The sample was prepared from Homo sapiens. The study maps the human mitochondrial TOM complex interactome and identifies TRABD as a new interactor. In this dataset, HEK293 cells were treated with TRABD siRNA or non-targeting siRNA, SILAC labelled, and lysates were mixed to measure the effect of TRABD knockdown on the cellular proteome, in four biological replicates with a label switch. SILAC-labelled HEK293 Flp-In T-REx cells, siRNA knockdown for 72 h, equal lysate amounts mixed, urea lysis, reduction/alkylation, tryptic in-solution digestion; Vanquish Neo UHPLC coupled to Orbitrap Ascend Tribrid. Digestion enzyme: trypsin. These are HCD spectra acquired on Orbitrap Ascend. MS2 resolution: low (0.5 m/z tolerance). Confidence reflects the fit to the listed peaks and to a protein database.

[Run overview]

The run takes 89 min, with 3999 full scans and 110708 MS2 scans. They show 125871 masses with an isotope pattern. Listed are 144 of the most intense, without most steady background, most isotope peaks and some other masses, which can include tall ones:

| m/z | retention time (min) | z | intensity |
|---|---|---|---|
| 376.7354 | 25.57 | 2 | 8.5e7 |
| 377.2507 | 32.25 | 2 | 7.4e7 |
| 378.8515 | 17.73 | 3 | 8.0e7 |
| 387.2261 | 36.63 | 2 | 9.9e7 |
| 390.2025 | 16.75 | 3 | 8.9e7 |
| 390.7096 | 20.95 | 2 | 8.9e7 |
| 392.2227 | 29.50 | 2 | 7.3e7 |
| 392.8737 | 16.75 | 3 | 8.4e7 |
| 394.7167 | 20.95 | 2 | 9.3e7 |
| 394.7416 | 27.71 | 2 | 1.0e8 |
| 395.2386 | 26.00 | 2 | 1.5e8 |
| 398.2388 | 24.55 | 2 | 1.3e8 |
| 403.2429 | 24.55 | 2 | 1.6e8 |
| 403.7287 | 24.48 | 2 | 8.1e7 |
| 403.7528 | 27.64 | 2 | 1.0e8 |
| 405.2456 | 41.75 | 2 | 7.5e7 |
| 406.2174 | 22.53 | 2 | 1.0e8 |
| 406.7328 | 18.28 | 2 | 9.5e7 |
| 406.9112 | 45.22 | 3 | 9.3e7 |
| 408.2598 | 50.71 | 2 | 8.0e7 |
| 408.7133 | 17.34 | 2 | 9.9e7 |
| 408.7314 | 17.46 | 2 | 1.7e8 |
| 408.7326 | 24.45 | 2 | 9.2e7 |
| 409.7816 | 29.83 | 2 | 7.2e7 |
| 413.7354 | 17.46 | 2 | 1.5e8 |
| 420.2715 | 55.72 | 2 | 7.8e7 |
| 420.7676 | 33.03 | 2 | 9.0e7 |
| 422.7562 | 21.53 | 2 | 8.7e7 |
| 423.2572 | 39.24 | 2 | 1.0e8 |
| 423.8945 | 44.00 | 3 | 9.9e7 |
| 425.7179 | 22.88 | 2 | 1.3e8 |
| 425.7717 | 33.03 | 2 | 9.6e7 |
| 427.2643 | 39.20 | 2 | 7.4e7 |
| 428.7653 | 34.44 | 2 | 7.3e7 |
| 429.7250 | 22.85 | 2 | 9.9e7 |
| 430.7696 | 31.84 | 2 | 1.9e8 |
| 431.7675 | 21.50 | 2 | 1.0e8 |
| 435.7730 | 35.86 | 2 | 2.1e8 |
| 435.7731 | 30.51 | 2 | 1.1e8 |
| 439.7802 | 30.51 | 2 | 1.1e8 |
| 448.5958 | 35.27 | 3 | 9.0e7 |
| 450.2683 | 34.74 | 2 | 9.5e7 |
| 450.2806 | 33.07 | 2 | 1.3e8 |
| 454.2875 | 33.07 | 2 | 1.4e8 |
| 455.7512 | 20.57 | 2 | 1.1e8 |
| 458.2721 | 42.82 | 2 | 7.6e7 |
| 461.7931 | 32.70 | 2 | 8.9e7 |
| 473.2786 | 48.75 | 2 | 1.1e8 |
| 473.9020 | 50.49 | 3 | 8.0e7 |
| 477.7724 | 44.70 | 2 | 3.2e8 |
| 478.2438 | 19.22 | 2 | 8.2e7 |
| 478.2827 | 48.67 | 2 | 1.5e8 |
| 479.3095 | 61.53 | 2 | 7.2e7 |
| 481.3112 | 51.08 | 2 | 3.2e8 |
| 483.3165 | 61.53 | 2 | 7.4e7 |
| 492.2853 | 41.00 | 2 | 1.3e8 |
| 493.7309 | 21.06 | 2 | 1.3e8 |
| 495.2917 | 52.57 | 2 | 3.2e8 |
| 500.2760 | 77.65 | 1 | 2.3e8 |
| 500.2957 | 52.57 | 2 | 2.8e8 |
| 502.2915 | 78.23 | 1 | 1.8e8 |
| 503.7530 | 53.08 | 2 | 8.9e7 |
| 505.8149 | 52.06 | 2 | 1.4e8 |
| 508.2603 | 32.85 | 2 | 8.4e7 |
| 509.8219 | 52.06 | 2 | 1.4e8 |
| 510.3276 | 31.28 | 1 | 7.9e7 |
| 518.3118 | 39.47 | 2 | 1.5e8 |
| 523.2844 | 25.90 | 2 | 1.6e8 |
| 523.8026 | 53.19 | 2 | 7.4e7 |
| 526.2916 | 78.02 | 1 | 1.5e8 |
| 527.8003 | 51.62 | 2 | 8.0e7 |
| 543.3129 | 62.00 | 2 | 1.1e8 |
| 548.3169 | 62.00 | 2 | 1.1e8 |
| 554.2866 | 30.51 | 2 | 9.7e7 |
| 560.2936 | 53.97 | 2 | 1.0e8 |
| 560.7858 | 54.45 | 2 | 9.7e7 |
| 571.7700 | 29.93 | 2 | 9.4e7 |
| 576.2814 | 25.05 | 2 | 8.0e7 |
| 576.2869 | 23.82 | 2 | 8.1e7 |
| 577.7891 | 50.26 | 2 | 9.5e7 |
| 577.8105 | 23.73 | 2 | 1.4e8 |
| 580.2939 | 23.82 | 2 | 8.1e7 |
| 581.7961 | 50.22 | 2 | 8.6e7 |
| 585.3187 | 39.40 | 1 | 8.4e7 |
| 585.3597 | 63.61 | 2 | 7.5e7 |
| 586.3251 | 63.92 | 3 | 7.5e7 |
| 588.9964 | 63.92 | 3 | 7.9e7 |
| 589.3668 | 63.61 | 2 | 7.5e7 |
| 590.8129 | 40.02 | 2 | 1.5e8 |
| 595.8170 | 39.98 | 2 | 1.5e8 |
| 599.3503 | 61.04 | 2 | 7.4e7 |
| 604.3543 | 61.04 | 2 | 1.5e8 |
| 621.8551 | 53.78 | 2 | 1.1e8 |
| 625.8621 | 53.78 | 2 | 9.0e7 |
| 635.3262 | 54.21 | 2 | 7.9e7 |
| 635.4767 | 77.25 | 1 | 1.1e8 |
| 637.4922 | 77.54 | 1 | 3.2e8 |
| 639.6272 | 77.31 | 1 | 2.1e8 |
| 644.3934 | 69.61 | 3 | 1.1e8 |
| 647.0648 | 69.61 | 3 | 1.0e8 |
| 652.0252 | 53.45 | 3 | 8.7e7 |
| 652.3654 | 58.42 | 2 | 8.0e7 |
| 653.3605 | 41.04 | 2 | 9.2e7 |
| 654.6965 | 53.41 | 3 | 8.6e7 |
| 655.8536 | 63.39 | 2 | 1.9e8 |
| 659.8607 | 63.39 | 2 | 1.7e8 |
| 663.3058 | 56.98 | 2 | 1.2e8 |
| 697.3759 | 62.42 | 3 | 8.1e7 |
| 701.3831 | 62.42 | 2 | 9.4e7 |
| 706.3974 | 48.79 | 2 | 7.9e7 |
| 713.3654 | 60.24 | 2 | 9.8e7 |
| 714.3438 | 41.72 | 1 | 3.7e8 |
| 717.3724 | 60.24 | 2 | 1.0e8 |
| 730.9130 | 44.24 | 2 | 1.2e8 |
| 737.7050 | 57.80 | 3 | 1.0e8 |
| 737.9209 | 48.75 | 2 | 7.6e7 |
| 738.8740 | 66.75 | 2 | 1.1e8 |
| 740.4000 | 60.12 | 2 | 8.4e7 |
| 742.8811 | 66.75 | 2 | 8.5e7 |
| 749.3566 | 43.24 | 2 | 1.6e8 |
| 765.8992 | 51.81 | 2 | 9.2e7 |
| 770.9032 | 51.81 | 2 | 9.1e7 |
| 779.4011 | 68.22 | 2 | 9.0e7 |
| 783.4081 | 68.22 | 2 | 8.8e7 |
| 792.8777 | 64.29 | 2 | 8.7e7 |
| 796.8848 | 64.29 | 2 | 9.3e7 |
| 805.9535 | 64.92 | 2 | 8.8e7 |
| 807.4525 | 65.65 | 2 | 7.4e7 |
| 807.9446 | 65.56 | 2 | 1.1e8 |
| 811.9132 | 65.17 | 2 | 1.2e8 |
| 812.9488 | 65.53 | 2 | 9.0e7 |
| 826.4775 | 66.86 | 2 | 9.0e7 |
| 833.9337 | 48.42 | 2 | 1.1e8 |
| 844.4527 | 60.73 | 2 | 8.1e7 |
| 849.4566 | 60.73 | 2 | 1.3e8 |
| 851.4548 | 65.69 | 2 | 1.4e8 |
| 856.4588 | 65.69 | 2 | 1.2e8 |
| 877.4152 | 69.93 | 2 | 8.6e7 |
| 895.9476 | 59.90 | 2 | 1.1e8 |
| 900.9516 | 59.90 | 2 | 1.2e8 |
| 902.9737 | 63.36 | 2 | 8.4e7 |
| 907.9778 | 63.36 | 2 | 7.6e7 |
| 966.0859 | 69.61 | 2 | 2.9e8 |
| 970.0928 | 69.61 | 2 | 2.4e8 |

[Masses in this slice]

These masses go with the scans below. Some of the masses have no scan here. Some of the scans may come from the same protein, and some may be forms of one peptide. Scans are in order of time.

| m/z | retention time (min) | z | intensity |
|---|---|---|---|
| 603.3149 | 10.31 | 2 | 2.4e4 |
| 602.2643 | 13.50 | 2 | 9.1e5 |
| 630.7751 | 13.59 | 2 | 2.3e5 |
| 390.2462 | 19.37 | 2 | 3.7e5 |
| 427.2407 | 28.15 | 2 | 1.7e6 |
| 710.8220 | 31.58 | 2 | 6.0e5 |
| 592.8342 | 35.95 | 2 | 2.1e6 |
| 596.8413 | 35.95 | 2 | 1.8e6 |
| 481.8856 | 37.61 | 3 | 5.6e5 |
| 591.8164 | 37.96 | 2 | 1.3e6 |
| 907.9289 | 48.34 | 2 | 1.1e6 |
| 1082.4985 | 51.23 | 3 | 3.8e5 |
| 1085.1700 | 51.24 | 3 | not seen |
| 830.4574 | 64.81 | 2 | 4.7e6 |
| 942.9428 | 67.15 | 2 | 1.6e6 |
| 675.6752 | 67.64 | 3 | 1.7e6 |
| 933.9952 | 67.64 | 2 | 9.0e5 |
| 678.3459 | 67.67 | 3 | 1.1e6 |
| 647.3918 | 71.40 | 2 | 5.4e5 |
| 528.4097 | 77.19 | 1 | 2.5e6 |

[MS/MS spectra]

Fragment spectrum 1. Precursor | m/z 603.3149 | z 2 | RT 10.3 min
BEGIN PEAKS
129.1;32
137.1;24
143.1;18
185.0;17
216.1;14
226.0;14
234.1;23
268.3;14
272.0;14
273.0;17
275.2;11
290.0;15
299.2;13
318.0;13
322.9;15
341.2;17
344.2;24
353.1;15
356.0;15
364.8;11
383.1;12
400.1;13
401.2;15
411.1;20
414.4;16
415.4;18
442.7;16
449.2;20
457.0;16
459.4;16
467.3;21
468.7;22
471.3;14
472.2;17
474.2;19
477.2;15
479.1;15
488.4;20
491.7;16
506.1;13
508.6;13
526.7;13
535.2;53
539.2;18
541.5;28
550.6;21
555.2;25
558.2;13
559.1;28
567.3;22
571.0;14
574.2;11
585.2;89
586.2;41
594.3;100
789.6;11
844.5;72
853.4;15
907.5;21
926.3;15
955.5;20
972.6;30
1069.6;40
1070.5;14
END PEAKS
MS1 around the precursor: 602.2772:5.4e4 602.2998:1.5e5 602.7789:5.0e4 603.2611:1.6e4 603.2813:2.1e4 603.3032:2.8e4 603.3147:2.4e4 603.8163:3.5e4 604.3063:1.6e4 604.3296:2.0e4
Best match: K(+8)PQSSSTEPAR(+10) (99%)
Fragment assignments: y1 185.0, y3 353.1, y8 844.5, y9 972.6, y10 1069.6, y10^2 535.2, b2 234.1, b4 449.2, b8 853.4, y9-NH3 955.5, b2-H2O 216.1, b3-H2O 344.2, prec-H2O^2 594.3, y10 iso1 1070.5

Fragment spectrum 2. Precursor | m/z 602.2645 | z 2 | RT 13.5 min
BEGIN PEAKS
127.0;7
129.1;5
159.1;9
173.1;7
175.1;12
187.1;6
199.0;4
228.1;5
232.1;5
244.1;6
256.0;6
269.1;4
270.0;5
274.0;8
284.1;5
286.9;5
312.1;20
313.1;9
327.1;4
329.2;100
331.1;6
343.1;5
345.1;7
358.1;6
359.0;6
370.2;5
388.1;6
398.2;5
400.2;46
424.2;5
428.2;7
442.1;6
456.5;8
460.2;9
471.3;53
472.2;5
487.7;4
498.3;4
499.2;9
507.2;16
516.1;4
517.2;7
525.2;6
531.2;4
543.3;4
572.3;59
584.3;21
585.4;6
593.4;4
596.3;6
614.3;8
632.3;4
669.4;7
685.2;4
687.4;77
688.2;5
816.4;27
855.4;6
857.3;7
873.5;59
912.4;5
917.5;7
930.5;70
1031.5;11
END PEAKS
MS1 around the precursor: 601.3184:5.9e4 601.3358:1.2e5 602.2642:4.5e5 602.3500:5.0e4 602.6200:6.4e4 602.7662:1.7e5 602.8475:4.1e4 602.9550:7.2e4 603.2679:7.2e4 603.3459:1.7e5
Best match: GDTGGEDTAAPGR (99%)
Fragment assignments: y1 175.1, y2 232.1, y3 329.2, y4 400.2, y5 471.3, y6 572.3, y7 687.4, y8 816.4, y9 873.5, y10 930.5, y11 1031.5, b2 173.1, b3 274.0, b4 331.1, b5 388.1, b6 517.2, b7 632.3, y3-NH3 312.1, y7-H2O 669.4, y9-H2O 855.4, y10-H2O 912.4, y11-H2O^2 507.2, b3-H2O 256.0, b5-H2O 370.2, b6-H2O 499.2, b7-H2O 614.3, b10-H2O 857.3, prec-H2O^2 593.4, y5 iso1 472.2, y7 iso1 688.2

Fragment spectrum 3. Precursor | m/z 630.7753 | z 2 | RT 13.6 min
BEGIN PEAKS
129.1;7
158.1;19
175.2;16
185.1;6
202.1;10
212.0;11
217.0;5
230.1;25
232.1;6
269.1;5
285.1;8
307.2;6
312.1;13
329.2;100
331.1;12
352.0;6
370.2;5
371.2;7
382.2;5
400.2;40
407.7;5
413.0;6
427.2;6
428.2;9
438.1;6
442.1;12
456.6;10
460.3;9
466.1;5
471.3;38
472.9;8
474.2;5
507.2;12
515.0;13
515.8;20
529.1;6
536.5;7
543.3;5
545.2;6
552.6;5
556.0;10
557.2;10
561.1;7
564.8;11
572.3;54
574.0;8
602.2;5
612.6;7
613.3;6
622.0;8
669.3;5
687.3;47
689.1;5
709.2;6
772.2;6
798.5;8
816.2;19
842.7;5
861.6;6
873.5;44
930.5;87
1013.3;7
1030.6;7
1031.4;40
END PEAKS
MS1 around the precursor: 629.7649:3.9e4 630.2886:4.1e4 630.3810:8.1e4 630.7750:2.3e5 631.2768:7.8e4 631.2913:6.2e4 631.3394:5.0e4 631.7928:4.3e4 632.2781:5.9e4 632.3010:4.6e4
Compared with scan 2, this peptide measures about 57.02 Da heavier. Shared peaks include scan 2's y4, y5, y6, y7, y8, y9, y10 and y11. Moved by the same mass: that scan's b2 to 230.1, b3 to 331.1.
Best match: (cam)-GDTGGEDTAAPGR (65%); or GD(cam)TGGEDTAAPGR (5%); or another sequence or form (30%)
Fragment assignments (top candidate): y1 175.2, y2 232.1, y3 329.2, y4 400.2, y5 471.3, y6 572.3, y7 687.3, y8 816.2, y9 873.5, y10 930.5, y11 1031.4, b2 230.1, b3 331.1, y1-NH3 158.1, y3-NH3 312.1, y4-H2O 382.2, y7-H2O 669.3, y11-H2O^2 507.2, y12-H2O^2 564.8, b2-H2O 212.0, b4-H2O 370.2, b5-H2O 427.2, b8-H2O 772.2, a2 202.1, y9-H2O^2 or b5-NH3 428.2, y12^2 or b6 574.0, prec-H2O^2 622.0

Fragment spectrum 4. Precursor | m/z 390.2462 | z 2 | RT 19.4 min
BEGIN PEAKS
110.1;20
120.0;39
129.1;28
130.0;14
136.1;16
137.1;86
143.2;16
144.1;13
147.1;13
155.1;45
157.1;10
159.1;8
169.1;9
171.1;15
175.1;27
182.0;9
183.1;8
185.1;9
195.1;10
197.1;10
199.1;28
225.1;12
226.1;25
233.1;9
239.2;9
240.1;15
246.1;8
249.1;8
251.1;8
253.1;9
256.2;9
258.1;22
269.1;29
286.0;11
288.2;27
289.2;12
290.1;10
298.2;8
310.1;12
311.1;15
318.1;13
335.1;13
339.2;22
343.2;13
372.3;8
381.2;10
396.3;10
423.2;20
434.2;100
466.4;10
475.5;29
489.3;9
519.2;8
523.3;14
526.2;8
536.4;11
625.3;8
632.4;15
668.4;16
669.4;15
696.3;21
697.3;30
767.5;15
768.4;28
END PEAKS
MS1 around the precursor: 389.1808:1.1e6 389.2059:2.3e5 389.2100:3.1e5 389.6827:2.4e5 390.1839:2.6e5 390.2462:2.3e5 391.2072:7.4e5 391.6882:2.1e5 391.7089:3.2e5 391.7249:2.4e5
Best match: QQALLAK(+8) (75%); or another sequence or form (25%)
Fragment assignments: y1 155.1, y2 226.1, y3 339.2, y5 523.3, b6 625.3, y1-H2O 137.1, b2-H2O 239.2, b2-NH3 240.1, b3-H2O 310.1, b3-NH3 311.1, b4-H2O 423.2, b5-H2O 536.4, prec-H2O^2 381.2

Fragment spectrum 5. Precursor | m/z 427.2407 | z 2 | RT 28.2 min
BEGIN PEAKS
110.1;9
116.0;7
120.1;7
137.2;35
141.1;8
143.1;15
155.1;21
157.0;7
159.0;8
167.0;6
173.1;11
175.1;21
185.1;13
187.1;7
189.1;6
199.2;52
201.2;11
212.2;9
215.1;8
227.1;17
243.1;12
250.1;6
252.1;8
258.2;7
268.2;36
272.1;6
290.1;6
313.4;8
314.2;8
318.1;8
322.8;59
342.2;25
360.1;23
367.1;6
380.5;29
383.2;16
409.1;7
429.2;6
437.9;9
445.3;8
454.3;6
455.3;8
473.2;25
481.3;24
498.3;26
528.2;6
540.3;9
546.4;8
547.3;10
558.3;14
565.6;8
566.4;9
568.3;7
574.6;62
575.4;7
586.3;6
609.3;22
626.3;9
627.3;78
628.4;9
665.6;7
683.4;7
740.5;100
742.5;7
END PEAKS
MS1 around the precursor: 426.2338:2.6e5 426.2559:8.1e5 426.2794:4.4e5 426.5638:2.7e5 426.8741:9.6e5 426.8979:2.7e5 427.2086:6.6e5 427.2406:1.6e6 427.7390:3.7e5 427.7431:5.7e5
Best match: ILEDDLK(+8) (99%)
Fragment assignments: y1 155.1, y2 268.2, y3 383.2, y4 498.3, y5 627.3, y5^2 314.2, y6 740.5, b2 227.1, b5 586.3, y1-H2O 137.2, y5-H2O 609.3, b5-H2O 568.3, a2 199.2, y5 iso1 628.4

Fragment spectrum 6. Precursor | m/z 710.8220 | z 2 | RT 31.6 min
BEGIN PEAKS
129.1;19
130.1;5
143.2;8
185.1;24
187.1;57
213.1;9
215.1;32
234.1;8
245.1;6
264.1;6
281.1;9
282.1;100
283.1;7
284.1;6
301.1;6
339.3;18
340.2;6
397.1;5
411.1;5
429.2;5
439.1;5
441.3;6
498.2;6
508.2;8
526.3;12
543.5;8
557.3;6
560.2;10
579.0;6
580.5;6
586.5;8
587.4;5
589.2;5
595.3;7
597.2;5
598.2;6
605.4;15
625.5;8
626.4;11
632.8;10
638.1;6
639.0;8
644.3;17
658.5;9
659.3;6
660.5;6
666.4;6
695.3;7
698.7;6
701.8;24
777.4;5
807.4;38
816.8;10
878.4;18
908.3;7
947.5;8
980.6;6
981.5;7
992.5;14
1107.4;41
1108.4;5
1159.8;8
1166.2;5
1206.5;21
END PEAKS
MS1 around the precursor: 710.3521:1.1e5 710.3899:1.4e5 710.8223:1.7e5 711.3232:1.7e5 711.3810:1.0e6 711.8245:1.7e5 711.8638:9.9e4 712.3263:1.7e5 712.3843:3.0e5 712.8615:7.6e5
Best match: TLVDNAYSC(cam)DPR(+10) (99%)
Fragment assignments: y1 185.1, y2 282.1, y3 397.1, y4 557.3, y5 644.3, y6 807.4, y7 878.4, y8 992.5, y9 1107.4, y10 1206.5, y11^2 660.5, b2 215.1, b4 429.2, b7 777.4, y2-H2O 264.1, b5-NH3 526.3, a2 187.1, prec-H2O^2 701.8, y9 iso1 1108.4

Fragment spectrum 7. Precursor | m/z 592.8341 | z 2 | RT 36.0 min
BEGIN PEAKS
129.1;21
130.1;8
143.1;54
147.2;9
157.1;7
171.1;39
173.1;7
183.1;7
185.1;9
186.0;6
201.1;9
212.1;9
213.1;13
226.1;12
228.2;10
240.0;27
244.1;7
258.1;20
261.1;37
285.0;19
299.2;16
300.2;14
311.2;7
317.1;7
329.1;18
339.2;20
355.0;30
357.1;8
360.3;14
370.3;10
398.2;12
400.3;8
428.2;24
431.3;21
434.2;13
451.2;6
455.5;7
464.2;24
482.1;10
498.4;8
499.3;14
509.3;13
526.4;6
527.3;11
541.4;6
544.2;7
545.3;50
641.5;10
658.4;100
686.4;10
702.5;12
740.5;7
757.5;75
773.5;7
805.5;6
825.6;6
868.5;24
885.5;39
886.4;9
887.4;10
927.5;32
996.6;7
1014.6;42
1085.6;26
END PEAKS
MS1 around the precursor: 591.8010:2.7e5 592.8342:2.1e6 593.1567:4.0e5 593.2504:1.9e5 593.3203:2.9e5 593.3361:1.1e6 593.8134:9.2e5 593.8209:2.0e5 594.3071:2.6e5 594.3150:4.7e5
Best match: VAEQVLNAVNK (99%)
Fragment assignments: y1 147.2, y2 261.1, y3 360.3, y4 431.3, y5 545.3, y6 658.4, y7 757.5, y8 885.5, y9 1014.6, y10 1085.6, b2 171.1, b3 300.2, b4 428.2, b5 527.3, b8 825.6, y1-H2O 129.1, y2-NH3 244.1, y7-NH3 740.5, y8-NH3 868.5, y9-H2O 996.6, b5-H2O 509.3, a2 143.1, a4 400.3, y8 iso1 886.4

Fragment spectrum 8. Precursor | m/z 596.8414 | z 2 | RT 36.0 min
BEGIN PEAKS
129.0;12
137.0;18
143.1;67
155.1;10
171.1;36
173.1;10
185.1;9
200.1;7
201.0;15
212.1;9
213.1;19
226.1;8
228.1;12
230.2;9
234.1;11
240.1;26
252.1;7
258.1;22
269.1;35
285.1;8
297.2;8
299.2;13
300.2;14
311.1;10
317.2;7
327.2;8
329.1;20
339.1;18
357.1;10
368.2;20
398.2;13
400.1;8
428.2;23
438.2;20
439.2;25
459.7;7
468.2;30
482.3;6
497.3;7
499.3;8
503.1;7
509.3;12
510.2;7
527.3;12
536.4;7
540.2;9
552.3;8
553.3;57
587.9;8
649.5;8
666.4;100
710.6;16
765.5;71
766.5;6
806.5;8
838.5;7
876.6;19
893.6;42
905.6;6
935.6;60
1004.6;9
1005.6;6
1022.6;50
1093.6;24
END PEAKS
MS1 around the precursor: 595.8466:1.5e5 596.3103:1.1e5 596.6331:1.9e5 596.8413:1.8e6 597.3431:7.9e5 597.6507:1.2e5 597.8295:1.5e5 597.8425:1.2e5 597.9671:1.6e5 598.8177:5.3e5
Compared with scan 7, the neutral mass is about 8.01 Da heavier. Recurring here: that scan's b2, b3, b4 and b5. Shifted by that mass: scan 7's y1 to 155.1, y2 to 269.1, y3 to 368.2, y4 to 439.2, y5 to 553.3.
Best match: VAEQVLNAVNK(+8) (99%)
Fragment assignments: y1 155.1, y2 269.1, y3 368.2, y4 439.2, y5 553.3, y6 666.4, y7 765.5, y8 893.6, y9 1022.6, y10 1093.6, b2 171.1, b3 300.2, b4 428.2, b5 527.3, y1-H2O 137.0, y2-NH3 252.1, y5-NH3 536.4, y8-NH3 876.6, y9-H2O 1004.6, b5-H2O 509.3, a2 143.1, a4 400.1, a5 499.3, prec-H2O^2 587.9, y7 iso1 766.5

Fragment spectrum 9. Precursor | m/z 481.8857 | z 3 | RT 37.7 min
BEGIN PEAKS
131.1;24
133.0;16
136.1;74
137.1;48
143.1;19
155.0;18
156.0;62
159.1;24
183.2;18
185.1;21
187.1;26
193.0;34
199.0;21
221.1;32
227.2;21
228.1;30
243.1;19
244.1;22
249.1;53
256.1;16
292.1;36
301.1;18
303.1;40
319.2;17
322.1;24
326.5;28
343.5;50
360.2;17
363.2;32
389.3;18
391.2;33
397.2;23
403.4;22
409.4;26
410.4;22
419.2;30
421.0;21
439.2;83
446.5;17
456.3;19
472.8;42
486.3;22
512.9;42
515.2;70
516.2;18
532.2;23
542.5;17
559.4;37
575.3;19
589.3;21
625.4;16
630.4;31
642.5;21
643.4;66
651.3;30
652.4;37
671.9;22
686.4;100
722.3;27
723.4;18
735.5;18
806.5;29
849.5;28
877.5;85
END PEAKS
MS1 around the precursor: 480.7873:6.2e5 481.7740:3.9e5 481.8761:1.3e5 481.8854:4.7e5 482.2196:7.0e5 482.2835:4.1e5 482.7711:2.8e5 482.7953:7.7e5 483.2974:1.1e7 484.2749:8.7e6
Best match: TGC(cam)TFPEK(+8)PDFH (99%)
Fragment assignments: y1 156.0, y2 303.1, y4 515.2, y5 651.3, y6^2 391.2, y7 877.5, y7^2 439.2, y8^2 512.9, y10^2 643.4, y11^2 671.9, b2 159.1, b3 319.2, b7^2 397.2, b3-H2O 301.1, b8-H2O^2 456.3, a2 131.1, y4 iso1 516.2

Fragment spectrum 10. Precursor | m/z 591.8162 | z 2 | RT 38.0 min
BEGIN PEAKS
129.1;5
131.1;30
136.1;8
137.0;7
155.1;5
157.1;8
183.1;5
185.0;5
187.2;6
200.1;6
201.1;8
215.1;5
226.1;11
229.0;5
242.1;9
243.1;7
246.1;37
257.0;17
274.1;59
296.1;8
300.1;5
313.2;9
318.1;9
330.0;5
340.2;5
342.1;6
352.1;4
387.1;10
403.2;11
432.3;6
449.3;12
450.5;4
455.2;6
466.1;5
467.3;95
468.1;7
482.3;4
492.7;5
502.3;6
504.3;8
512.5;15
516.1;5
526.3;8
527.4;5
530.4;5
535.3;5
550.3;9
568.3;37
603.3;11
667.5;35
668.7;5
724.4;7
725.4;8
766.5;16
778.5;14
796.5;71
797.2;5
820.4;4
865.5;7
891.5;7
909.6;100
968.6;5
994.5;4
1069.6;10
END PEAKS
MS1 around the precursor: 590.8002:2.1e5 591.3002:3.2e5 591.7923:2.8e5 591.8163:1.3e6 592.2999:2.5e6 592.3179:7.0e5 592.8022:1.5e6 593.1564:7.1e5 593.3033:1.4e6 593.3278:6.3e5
Best match: LC(cam)IEVTPQSK(+8) (99%)
Fragment assignments: y1 155.1, y2 242.1, y4 467.3, y5 568.3, y6 667.5, y7 796.5, y8 909.6, y8^2 455.2, y9 1069.6, y9^2 535.3, b2 274.1, b3 387.1, b4 516.1, y3-H2O 352.1, y4-H2O 449.3, y5-H2O 550.3, y7-H2O 778.5, y8-H2O 891.5, a2 246.1, y4-H2O iso1 450.5, y4 iso1 468.1, y6 iso1 668.7

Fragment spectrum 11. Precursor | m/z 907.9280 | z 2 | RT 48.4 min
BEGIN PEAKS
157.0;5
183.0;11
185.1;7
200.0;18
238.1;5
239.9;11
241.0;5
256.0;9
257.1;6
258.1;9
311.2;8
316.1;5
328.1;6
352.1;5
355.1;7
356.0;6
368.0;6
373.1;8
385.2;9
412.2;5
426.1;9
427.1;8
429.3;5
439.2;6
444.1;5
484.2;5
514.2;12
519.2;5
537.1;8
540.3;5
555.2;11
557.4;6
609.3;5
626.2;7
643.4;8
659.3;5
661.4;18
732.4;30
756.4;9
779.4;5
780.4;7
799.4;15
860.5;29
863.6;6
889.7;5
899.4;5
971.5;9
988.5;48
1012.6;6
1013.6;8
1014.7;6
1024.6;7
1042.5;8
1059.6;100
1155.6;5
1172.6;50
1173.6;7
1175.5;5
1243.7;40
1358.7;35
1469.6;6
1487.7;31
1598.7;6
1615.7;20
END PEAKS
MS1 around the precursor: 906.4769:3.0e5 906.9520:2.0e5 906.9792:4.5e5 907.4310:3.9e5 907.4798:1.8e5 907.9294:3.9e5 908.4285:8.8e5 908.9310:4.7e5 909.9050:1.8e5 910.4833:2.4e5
Best match: AQQEDALAQQAFEEAR(+10) (99%)
Fragment assignments: y1 185.1, y2 256.0, y3 385.2, y4 514.2, y5 661.4, y6 732.4, y7 860.5, y8 988.5, y9 1059.6, y10 1172.6, y11 1243.7, y12 1358.7, y13 1487.7, y14 1615.7, b2 200.0, b3 328.1, b7 756.4, y8-NH3 971.5, y9-NH3 1042.5, y10-NH3 1155.6, y14-NH3 1598.7, y15-H2O^2 863.6, b2-NH3 183.0, b3-NH3 311.2, b4-H2O 439.2, b5-NH3 555.2, b6-NH3 626.2, a4 429.3, b6 or y5-H2O 643.4, a8 or y14-H2O^2 799.4, y10 iso1 1173.6

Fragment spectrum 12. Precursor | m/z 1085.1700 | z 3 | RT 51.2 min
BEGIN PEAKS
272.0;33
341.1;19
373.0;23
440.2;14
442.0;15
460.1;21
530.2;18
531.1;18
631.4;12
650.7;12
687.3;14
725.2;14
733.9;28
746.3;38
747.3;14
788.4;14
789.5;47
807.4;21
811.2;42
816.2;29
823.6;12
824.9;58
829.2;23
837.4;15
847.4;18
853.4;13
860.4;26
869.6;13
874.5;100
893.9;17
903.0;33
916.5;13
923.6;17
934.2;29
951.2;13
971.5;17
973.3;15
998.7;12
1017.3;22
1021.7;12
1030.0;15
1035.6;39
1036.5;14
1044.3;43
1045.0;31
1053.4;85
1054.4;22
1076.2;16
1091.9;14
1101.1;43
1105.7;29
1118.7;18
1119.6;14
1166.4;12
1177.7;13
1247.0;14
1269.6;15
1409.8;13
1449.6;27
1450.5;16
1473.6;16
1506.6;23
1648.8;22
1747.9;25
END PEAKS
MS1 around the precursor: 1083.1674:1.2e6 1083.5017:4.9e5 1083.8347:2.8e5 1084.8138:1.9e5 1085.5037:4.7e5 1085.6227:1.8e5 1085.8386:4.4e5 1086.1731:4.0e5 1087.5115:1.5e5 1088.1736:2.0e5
Best match: K(+8)YTELPHGAISEDQAVGPADIPC(cam)DSTGQTST (90%)
Fragment assignments: y10 1053.4, y11 1166.4, y15 1506.6, b4 530.2, b10 1118.7, b13^2 725.2, b14^2 789.5, b15 1648.8, b15^2 824.9, b16 1747.9, b16^2 874.5, b17^2 903.0, b20^2 1044.3, b21^2 1101.1, b27^2 1409.8, b28^2 1473.6, b7-NH3 860.4, b8-H2O 916.5, b20-H2O^2 1035.6, a2 272.0, y14 or b13 1449.6, y10 iso1 1054.4, b10 iso1 1119.6

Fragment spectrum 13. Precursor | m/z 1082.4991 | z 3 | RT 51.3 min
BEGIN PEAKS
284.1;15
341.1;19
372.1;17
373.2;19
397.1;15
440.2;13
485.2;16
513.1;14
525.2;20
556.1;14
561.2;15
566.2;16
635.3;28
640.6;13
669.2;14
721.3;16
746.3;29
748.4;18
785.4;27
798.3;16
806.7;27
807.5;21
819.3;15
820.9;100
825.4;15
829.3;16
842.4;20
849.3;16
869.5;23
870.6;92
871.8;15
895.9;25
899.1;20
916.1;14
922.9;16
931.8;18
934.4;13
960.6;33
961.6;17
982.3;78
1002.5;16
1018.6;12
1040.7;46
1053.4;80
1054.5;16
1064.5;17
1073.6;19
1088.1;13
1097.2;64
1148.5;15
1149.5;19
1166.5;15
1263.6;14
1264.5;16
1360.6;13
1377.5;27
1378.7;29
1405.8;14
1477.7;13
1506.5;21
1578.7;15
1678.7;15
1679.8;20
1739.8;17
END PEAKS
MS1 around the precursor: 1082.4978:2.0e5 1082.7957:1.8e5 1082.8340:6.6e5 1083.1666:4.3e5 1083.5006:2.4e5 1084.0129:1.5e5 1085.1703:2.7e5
Relative to scan 12, the neutral mass is about 8.01 Da lighter. Shared peaks include scan 12's y10, y11 and y15. Shifted by that mass, divided by the ion's charge: scan 12's b13^2 to 721.3, b14^2 to 785.4, b15^2 to 820.9, b16 to 1739.8, b16^2 to 870.6.
Best match: KYTELPHGAISEDQAVGPADIPC(cam)DSTGQTST (90%)
Fragment assignments: y10 1053.4, y11 1166.5, y15 1506.5, y29^2 1477.7, b5 635.3, b7 869.5, b10^2 556.1, b13^2 721.3, b14^2 785.4, b15^2 820.9, b16 1739.8, b16^2 870.6, b17^2 899.1, b20^2 1040.7, b21^2 1097.2, b26^2 1377.5, b27^2 1405.8, y11-H2O 1148.5, y11-NH3 1149.5, y12-H2O 1263.6, y12-NH3 1264.5, b21-H2O^2 1088.1, y10 iso1 1054.5

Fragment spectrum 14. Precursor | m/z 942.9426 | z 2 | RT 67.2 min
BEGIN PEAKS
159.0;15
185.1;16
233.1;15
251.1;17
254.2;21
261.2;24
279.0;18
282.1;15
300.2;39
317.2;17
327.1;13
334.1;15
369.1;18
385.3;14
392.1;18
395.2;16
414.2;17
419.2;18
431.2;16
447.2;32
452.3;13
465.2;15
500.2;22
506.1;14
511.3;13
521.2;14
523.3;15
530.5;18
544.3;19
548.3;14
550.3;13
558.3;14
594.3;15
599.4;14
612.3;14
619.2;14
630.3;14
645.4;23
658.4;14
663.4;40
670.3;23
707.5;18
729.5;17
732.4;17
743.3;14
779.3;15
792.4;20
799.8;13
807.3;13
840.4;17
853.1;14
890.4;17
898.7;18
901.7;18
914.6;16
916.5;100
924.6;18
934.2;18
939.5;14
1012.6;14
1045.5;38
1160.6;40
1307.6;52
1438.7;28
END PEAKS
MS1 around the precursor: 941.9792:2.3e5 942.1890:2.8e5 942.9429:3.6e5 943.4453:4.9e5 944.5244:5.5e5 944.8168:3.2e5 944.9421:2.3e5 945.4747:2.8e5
Best match: ADIFMFDEPSSYLDVK(+8) (99%)
Fragment assignments: y2 254.2, y3 369.1, y5 645.4, y6 732.4, y8 916.5, y9 1045.5, y9^2 523.3, y10 1160.6, y11 1307.6, y12 1438.7, b3 300.2, b4 447.2, b7 840.4, b3-H2O 282.1, a2 159.0, a4 419.2, a5 550.3, prec-H2O^2 934.2

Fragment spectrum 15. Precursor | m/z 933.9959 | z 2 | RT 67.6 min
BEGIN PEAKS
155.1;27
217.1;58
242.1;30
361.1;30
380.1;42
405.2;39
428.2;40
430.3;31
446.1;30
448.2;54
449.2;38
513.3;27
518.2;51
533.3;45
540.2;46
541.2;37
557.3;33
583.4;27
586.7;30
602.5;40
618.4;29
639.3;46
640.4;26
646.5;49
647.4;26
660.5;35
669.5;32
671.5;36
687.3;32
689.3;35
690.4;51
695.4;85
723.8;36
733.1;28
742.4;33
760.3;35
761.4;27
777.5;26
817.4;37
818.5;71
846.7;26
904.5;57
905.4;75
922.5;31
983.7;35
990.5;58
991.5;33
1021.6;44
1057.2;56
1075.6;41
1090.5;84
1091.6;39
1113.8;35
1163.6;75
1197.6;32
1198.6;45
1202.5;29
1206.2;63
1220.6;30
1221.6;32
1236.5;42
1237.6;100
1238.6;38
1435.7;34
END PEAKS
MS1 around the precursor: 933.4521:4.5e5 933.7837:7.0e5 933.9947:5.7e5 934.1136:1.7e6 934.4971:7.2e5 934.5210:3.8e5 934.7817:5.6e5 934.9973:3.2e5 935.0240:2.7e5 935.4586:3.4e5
Best match: C(cam)PFGALSIVNLPSNLEK(+8) (99%)
Fragment assignments: y1 155.1, y6 695.4, y8 922.5, y9 1021.6, y11 1221.6, b3 405.2, b5 533.3, b6 646.5, b7 733.1, b8 846.7, a6 618.4, b6 iso1 647.4

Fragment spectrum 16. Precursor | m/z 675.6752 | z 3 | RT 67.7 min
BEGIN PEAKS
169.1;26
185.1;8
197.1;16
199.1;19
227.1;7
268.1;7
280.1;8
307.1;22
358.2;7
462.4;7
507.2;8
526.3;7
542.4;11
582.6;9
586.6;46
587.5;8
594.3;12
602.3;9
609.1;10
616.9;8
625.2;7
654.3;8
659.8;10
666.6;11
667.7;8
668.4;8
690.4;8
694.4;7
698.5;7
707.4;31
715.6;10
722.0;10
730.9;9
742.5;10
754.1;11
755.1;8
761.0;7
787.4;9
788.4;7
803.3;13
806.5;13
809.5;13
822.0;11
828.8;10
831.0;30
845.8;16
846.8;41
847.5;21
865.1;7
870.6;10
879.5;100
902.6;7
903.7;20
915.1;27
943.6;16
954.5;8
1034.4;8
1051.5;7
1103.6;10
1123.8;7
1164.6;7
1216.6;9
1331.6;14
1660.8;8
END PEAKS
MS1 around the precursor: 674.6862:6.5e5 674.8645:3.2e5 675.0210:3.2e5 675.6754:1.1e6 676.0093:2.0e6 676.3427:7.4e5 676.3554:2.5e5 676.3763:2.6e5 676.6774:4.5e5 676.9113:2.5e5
Best match: VPAPSIEDIC(cam)HVLSTVC(cam)K (99%)
Fragment assignments: y2 307.1, y4 507.2, y5 594.3, y6 707.4, y7 806.5, y8 943.6, y9 1103.6, y10 1216.6, y10^2 609.1, y11 1331.6, y11^2 666.6, y12^2 730.9, y13^2 787.4, y14 1660.8, y14^2 831.0, y15^2 879.5, y15^3 586.6, y16^2 915.1, b2 197.1, b3 268.1, b7 694.4, b8 809.5, b12^2 659.8, y6-NH3 690.4, y12-H2O^2 722.0, y14-H2O^2 822.0, y15-H2O^2 870.6, y17-H2O^2 954.5, a2 169.1

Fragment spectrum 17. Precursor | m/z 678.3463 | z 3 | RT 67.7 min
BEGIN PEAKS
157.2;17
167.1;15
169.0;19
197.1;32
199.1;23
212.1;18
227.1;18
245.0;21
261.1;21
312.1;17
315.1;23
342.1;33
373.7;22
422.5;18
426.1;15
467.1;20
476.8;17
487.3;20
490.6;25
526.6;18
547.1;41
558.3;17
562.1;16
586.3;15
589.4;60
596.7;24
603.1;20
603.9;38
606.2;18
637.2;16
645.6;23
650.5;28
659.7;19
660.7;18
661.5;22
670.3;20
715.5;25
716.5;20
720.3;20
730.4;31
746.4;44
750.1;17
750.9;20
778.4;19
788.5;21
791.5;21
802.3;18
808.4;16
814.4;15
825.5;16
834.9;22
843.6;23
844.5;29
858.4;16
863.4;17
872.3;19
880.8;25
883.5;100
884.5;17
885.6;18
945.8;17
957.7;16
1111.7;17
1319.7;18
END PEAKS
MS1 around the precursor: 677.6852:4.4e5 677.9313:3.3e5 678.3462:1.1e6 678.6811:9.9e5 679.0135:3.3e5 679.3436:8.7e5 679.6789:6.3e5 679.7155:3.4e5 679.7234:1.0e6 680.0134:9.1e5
Compared with scan 16, the neutral mass is about 8.01 Da heavier. The peaks in common include scan 16's b2 and b12^2. Shifted by that mass, divided by the ion's charge: that scan's y2 to 315.1, y6 to 715.5, y7 to 814.4, y9 to 1111.7, y11^2 to 670.3.
Best match: VPAPSIEDIC(cam)HVLSTVC(cam)K(+8) (99%)
Fragment assignments: y2 315.1, y6 715.5, y7 814.4, y9 1111.7, y11^2 670.3, y13^2 791.5, y14^2 834.9, y15^2 883.5, y15^3 589.4, b2 197.1, b12^2 659.7, y10-H2O^2 603.9, b14-H2O^2 750.9, a2 169.0

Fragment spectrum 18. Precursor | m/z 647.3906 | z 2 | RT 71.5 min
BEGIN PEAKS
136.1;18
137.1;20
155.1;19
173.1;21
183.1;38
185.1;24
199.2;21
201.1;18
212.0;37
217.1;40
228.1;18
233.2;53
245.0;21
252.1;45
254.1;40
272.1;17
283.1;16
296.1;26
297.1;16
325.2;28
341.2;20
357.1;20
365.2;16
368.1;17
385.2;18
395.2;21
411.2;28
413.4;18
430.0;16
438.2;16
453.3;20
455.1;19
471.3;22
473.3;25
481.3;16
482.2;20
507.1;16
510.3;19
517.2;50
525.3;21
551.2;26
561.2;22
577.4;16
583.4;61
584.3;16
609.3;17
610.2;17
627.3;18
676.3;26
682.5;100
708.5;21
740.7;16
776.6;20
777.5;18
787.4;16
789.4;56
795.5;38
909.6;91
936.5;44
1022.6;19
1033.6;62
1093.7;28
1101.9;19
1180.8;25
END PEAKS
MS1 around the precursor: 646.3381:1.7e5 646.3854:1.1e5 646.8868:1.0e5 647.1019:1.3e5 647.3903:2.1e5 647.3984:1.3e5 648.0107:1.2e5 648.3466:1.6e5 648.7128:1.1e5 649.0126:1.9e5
Best match: ISALNIVGDLLR(+10) (99%)
Fragment assignments: y1 185.1, y3 411.2, y5 583.4, y6 682.5, y7 795.5, y8 909.6, y9 1022.6, y10 1093.7, y11 1180.8, b2 201.1, b3 272.1, b4 385.2, b2-H2O 183.1, b3-H2O 254.1, b5-H2O 481.3, b5-NH3 482.2, a2 173.1, a5 471.3, y5 iso1 584.3

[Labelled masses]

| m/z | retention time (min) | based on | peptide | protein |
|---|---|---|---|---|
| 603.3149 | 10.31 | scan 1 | K(+8)PQSSSTEPAR(+10) | HDGFL2 |
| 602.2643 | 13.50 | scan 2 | GDTGGEDTAAPGR | DCTPP1 |
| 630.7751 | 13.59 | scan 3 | (cam)-GDTGGEDTAAPGR (uncertain) | DCTPP1, if the peptide is right |
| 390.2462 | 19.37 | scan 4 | QQALLAK(+8) (uncertain) | DNAJC2, if the peptide is right |
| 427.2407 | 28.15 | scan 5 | ILEDDLK(+8) | ABCE1 |
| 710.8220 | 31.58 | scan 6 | TLVDNAYSC(cam)DPR(+10) | DNAJC2 |
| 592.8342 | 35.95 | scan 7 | VAEQVLNAVNK | SCPEP1 |
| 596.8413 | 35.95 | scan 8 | VAEQVLNAVNK(+8) | SCPEP1 |
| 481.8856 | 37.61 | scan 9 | TGC(cam)TFPEK(+8)PDFH | ADK |
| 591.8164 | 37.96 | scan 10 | LC(cam)IEVTPQSK(+8) | ABCE1 |
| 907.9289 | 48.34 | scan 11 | AQQEDALAQQAFEEAR(+10) | CBFB |
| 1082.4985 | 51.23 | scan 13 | KYTELPHGAISEDQAVGPADIPC(cam)DSTGQTST | DCTPP1 |
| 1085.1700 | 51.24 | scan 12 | K(+8)YTELPHGAISEDQAVGPADIPC(cam)DSTGQTST | DCTPP1 |
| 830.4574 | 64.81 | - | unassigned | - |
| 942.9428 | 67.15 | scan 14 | ADIFMFDEPSSYLDVK(+8) | ABCE1 |
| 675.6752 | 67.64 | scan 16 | VPAPSIEDIC(cam)HVLSTVC(cam)K | RFC3 |
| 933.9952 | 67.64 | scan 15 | C(cam)PFGALSIVNLPSNLEK(+8) | ABCE1 |
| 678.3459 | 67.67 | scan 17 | VPAPSIEDIC(cam)HVLSTVC(cam)K(+8) | RFC3 |
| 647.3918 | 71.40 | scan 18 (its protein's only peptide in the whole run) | ISALNIVGDLLR(+10) | NDE1 (or a close relative) (rests on one peptide) |
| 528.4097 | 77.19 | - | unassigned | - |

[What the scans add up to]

- Scans 2, 12 and 13: 2 peptides of dCTP pyrophosphatase 1 (DCTPP1, Q9H773). These scans cover residues 10-22 and 140-170 of its 170 residues. Scan 3 may belong here too.
- Scans 5, 10, 14 and 15: 4 peptides of ATP-binding cassette sub-family E member 1 (ABCE1, P61221). These scans cover residues 37-46, 65-81, 159-165 and 235-250 of its 599 residues.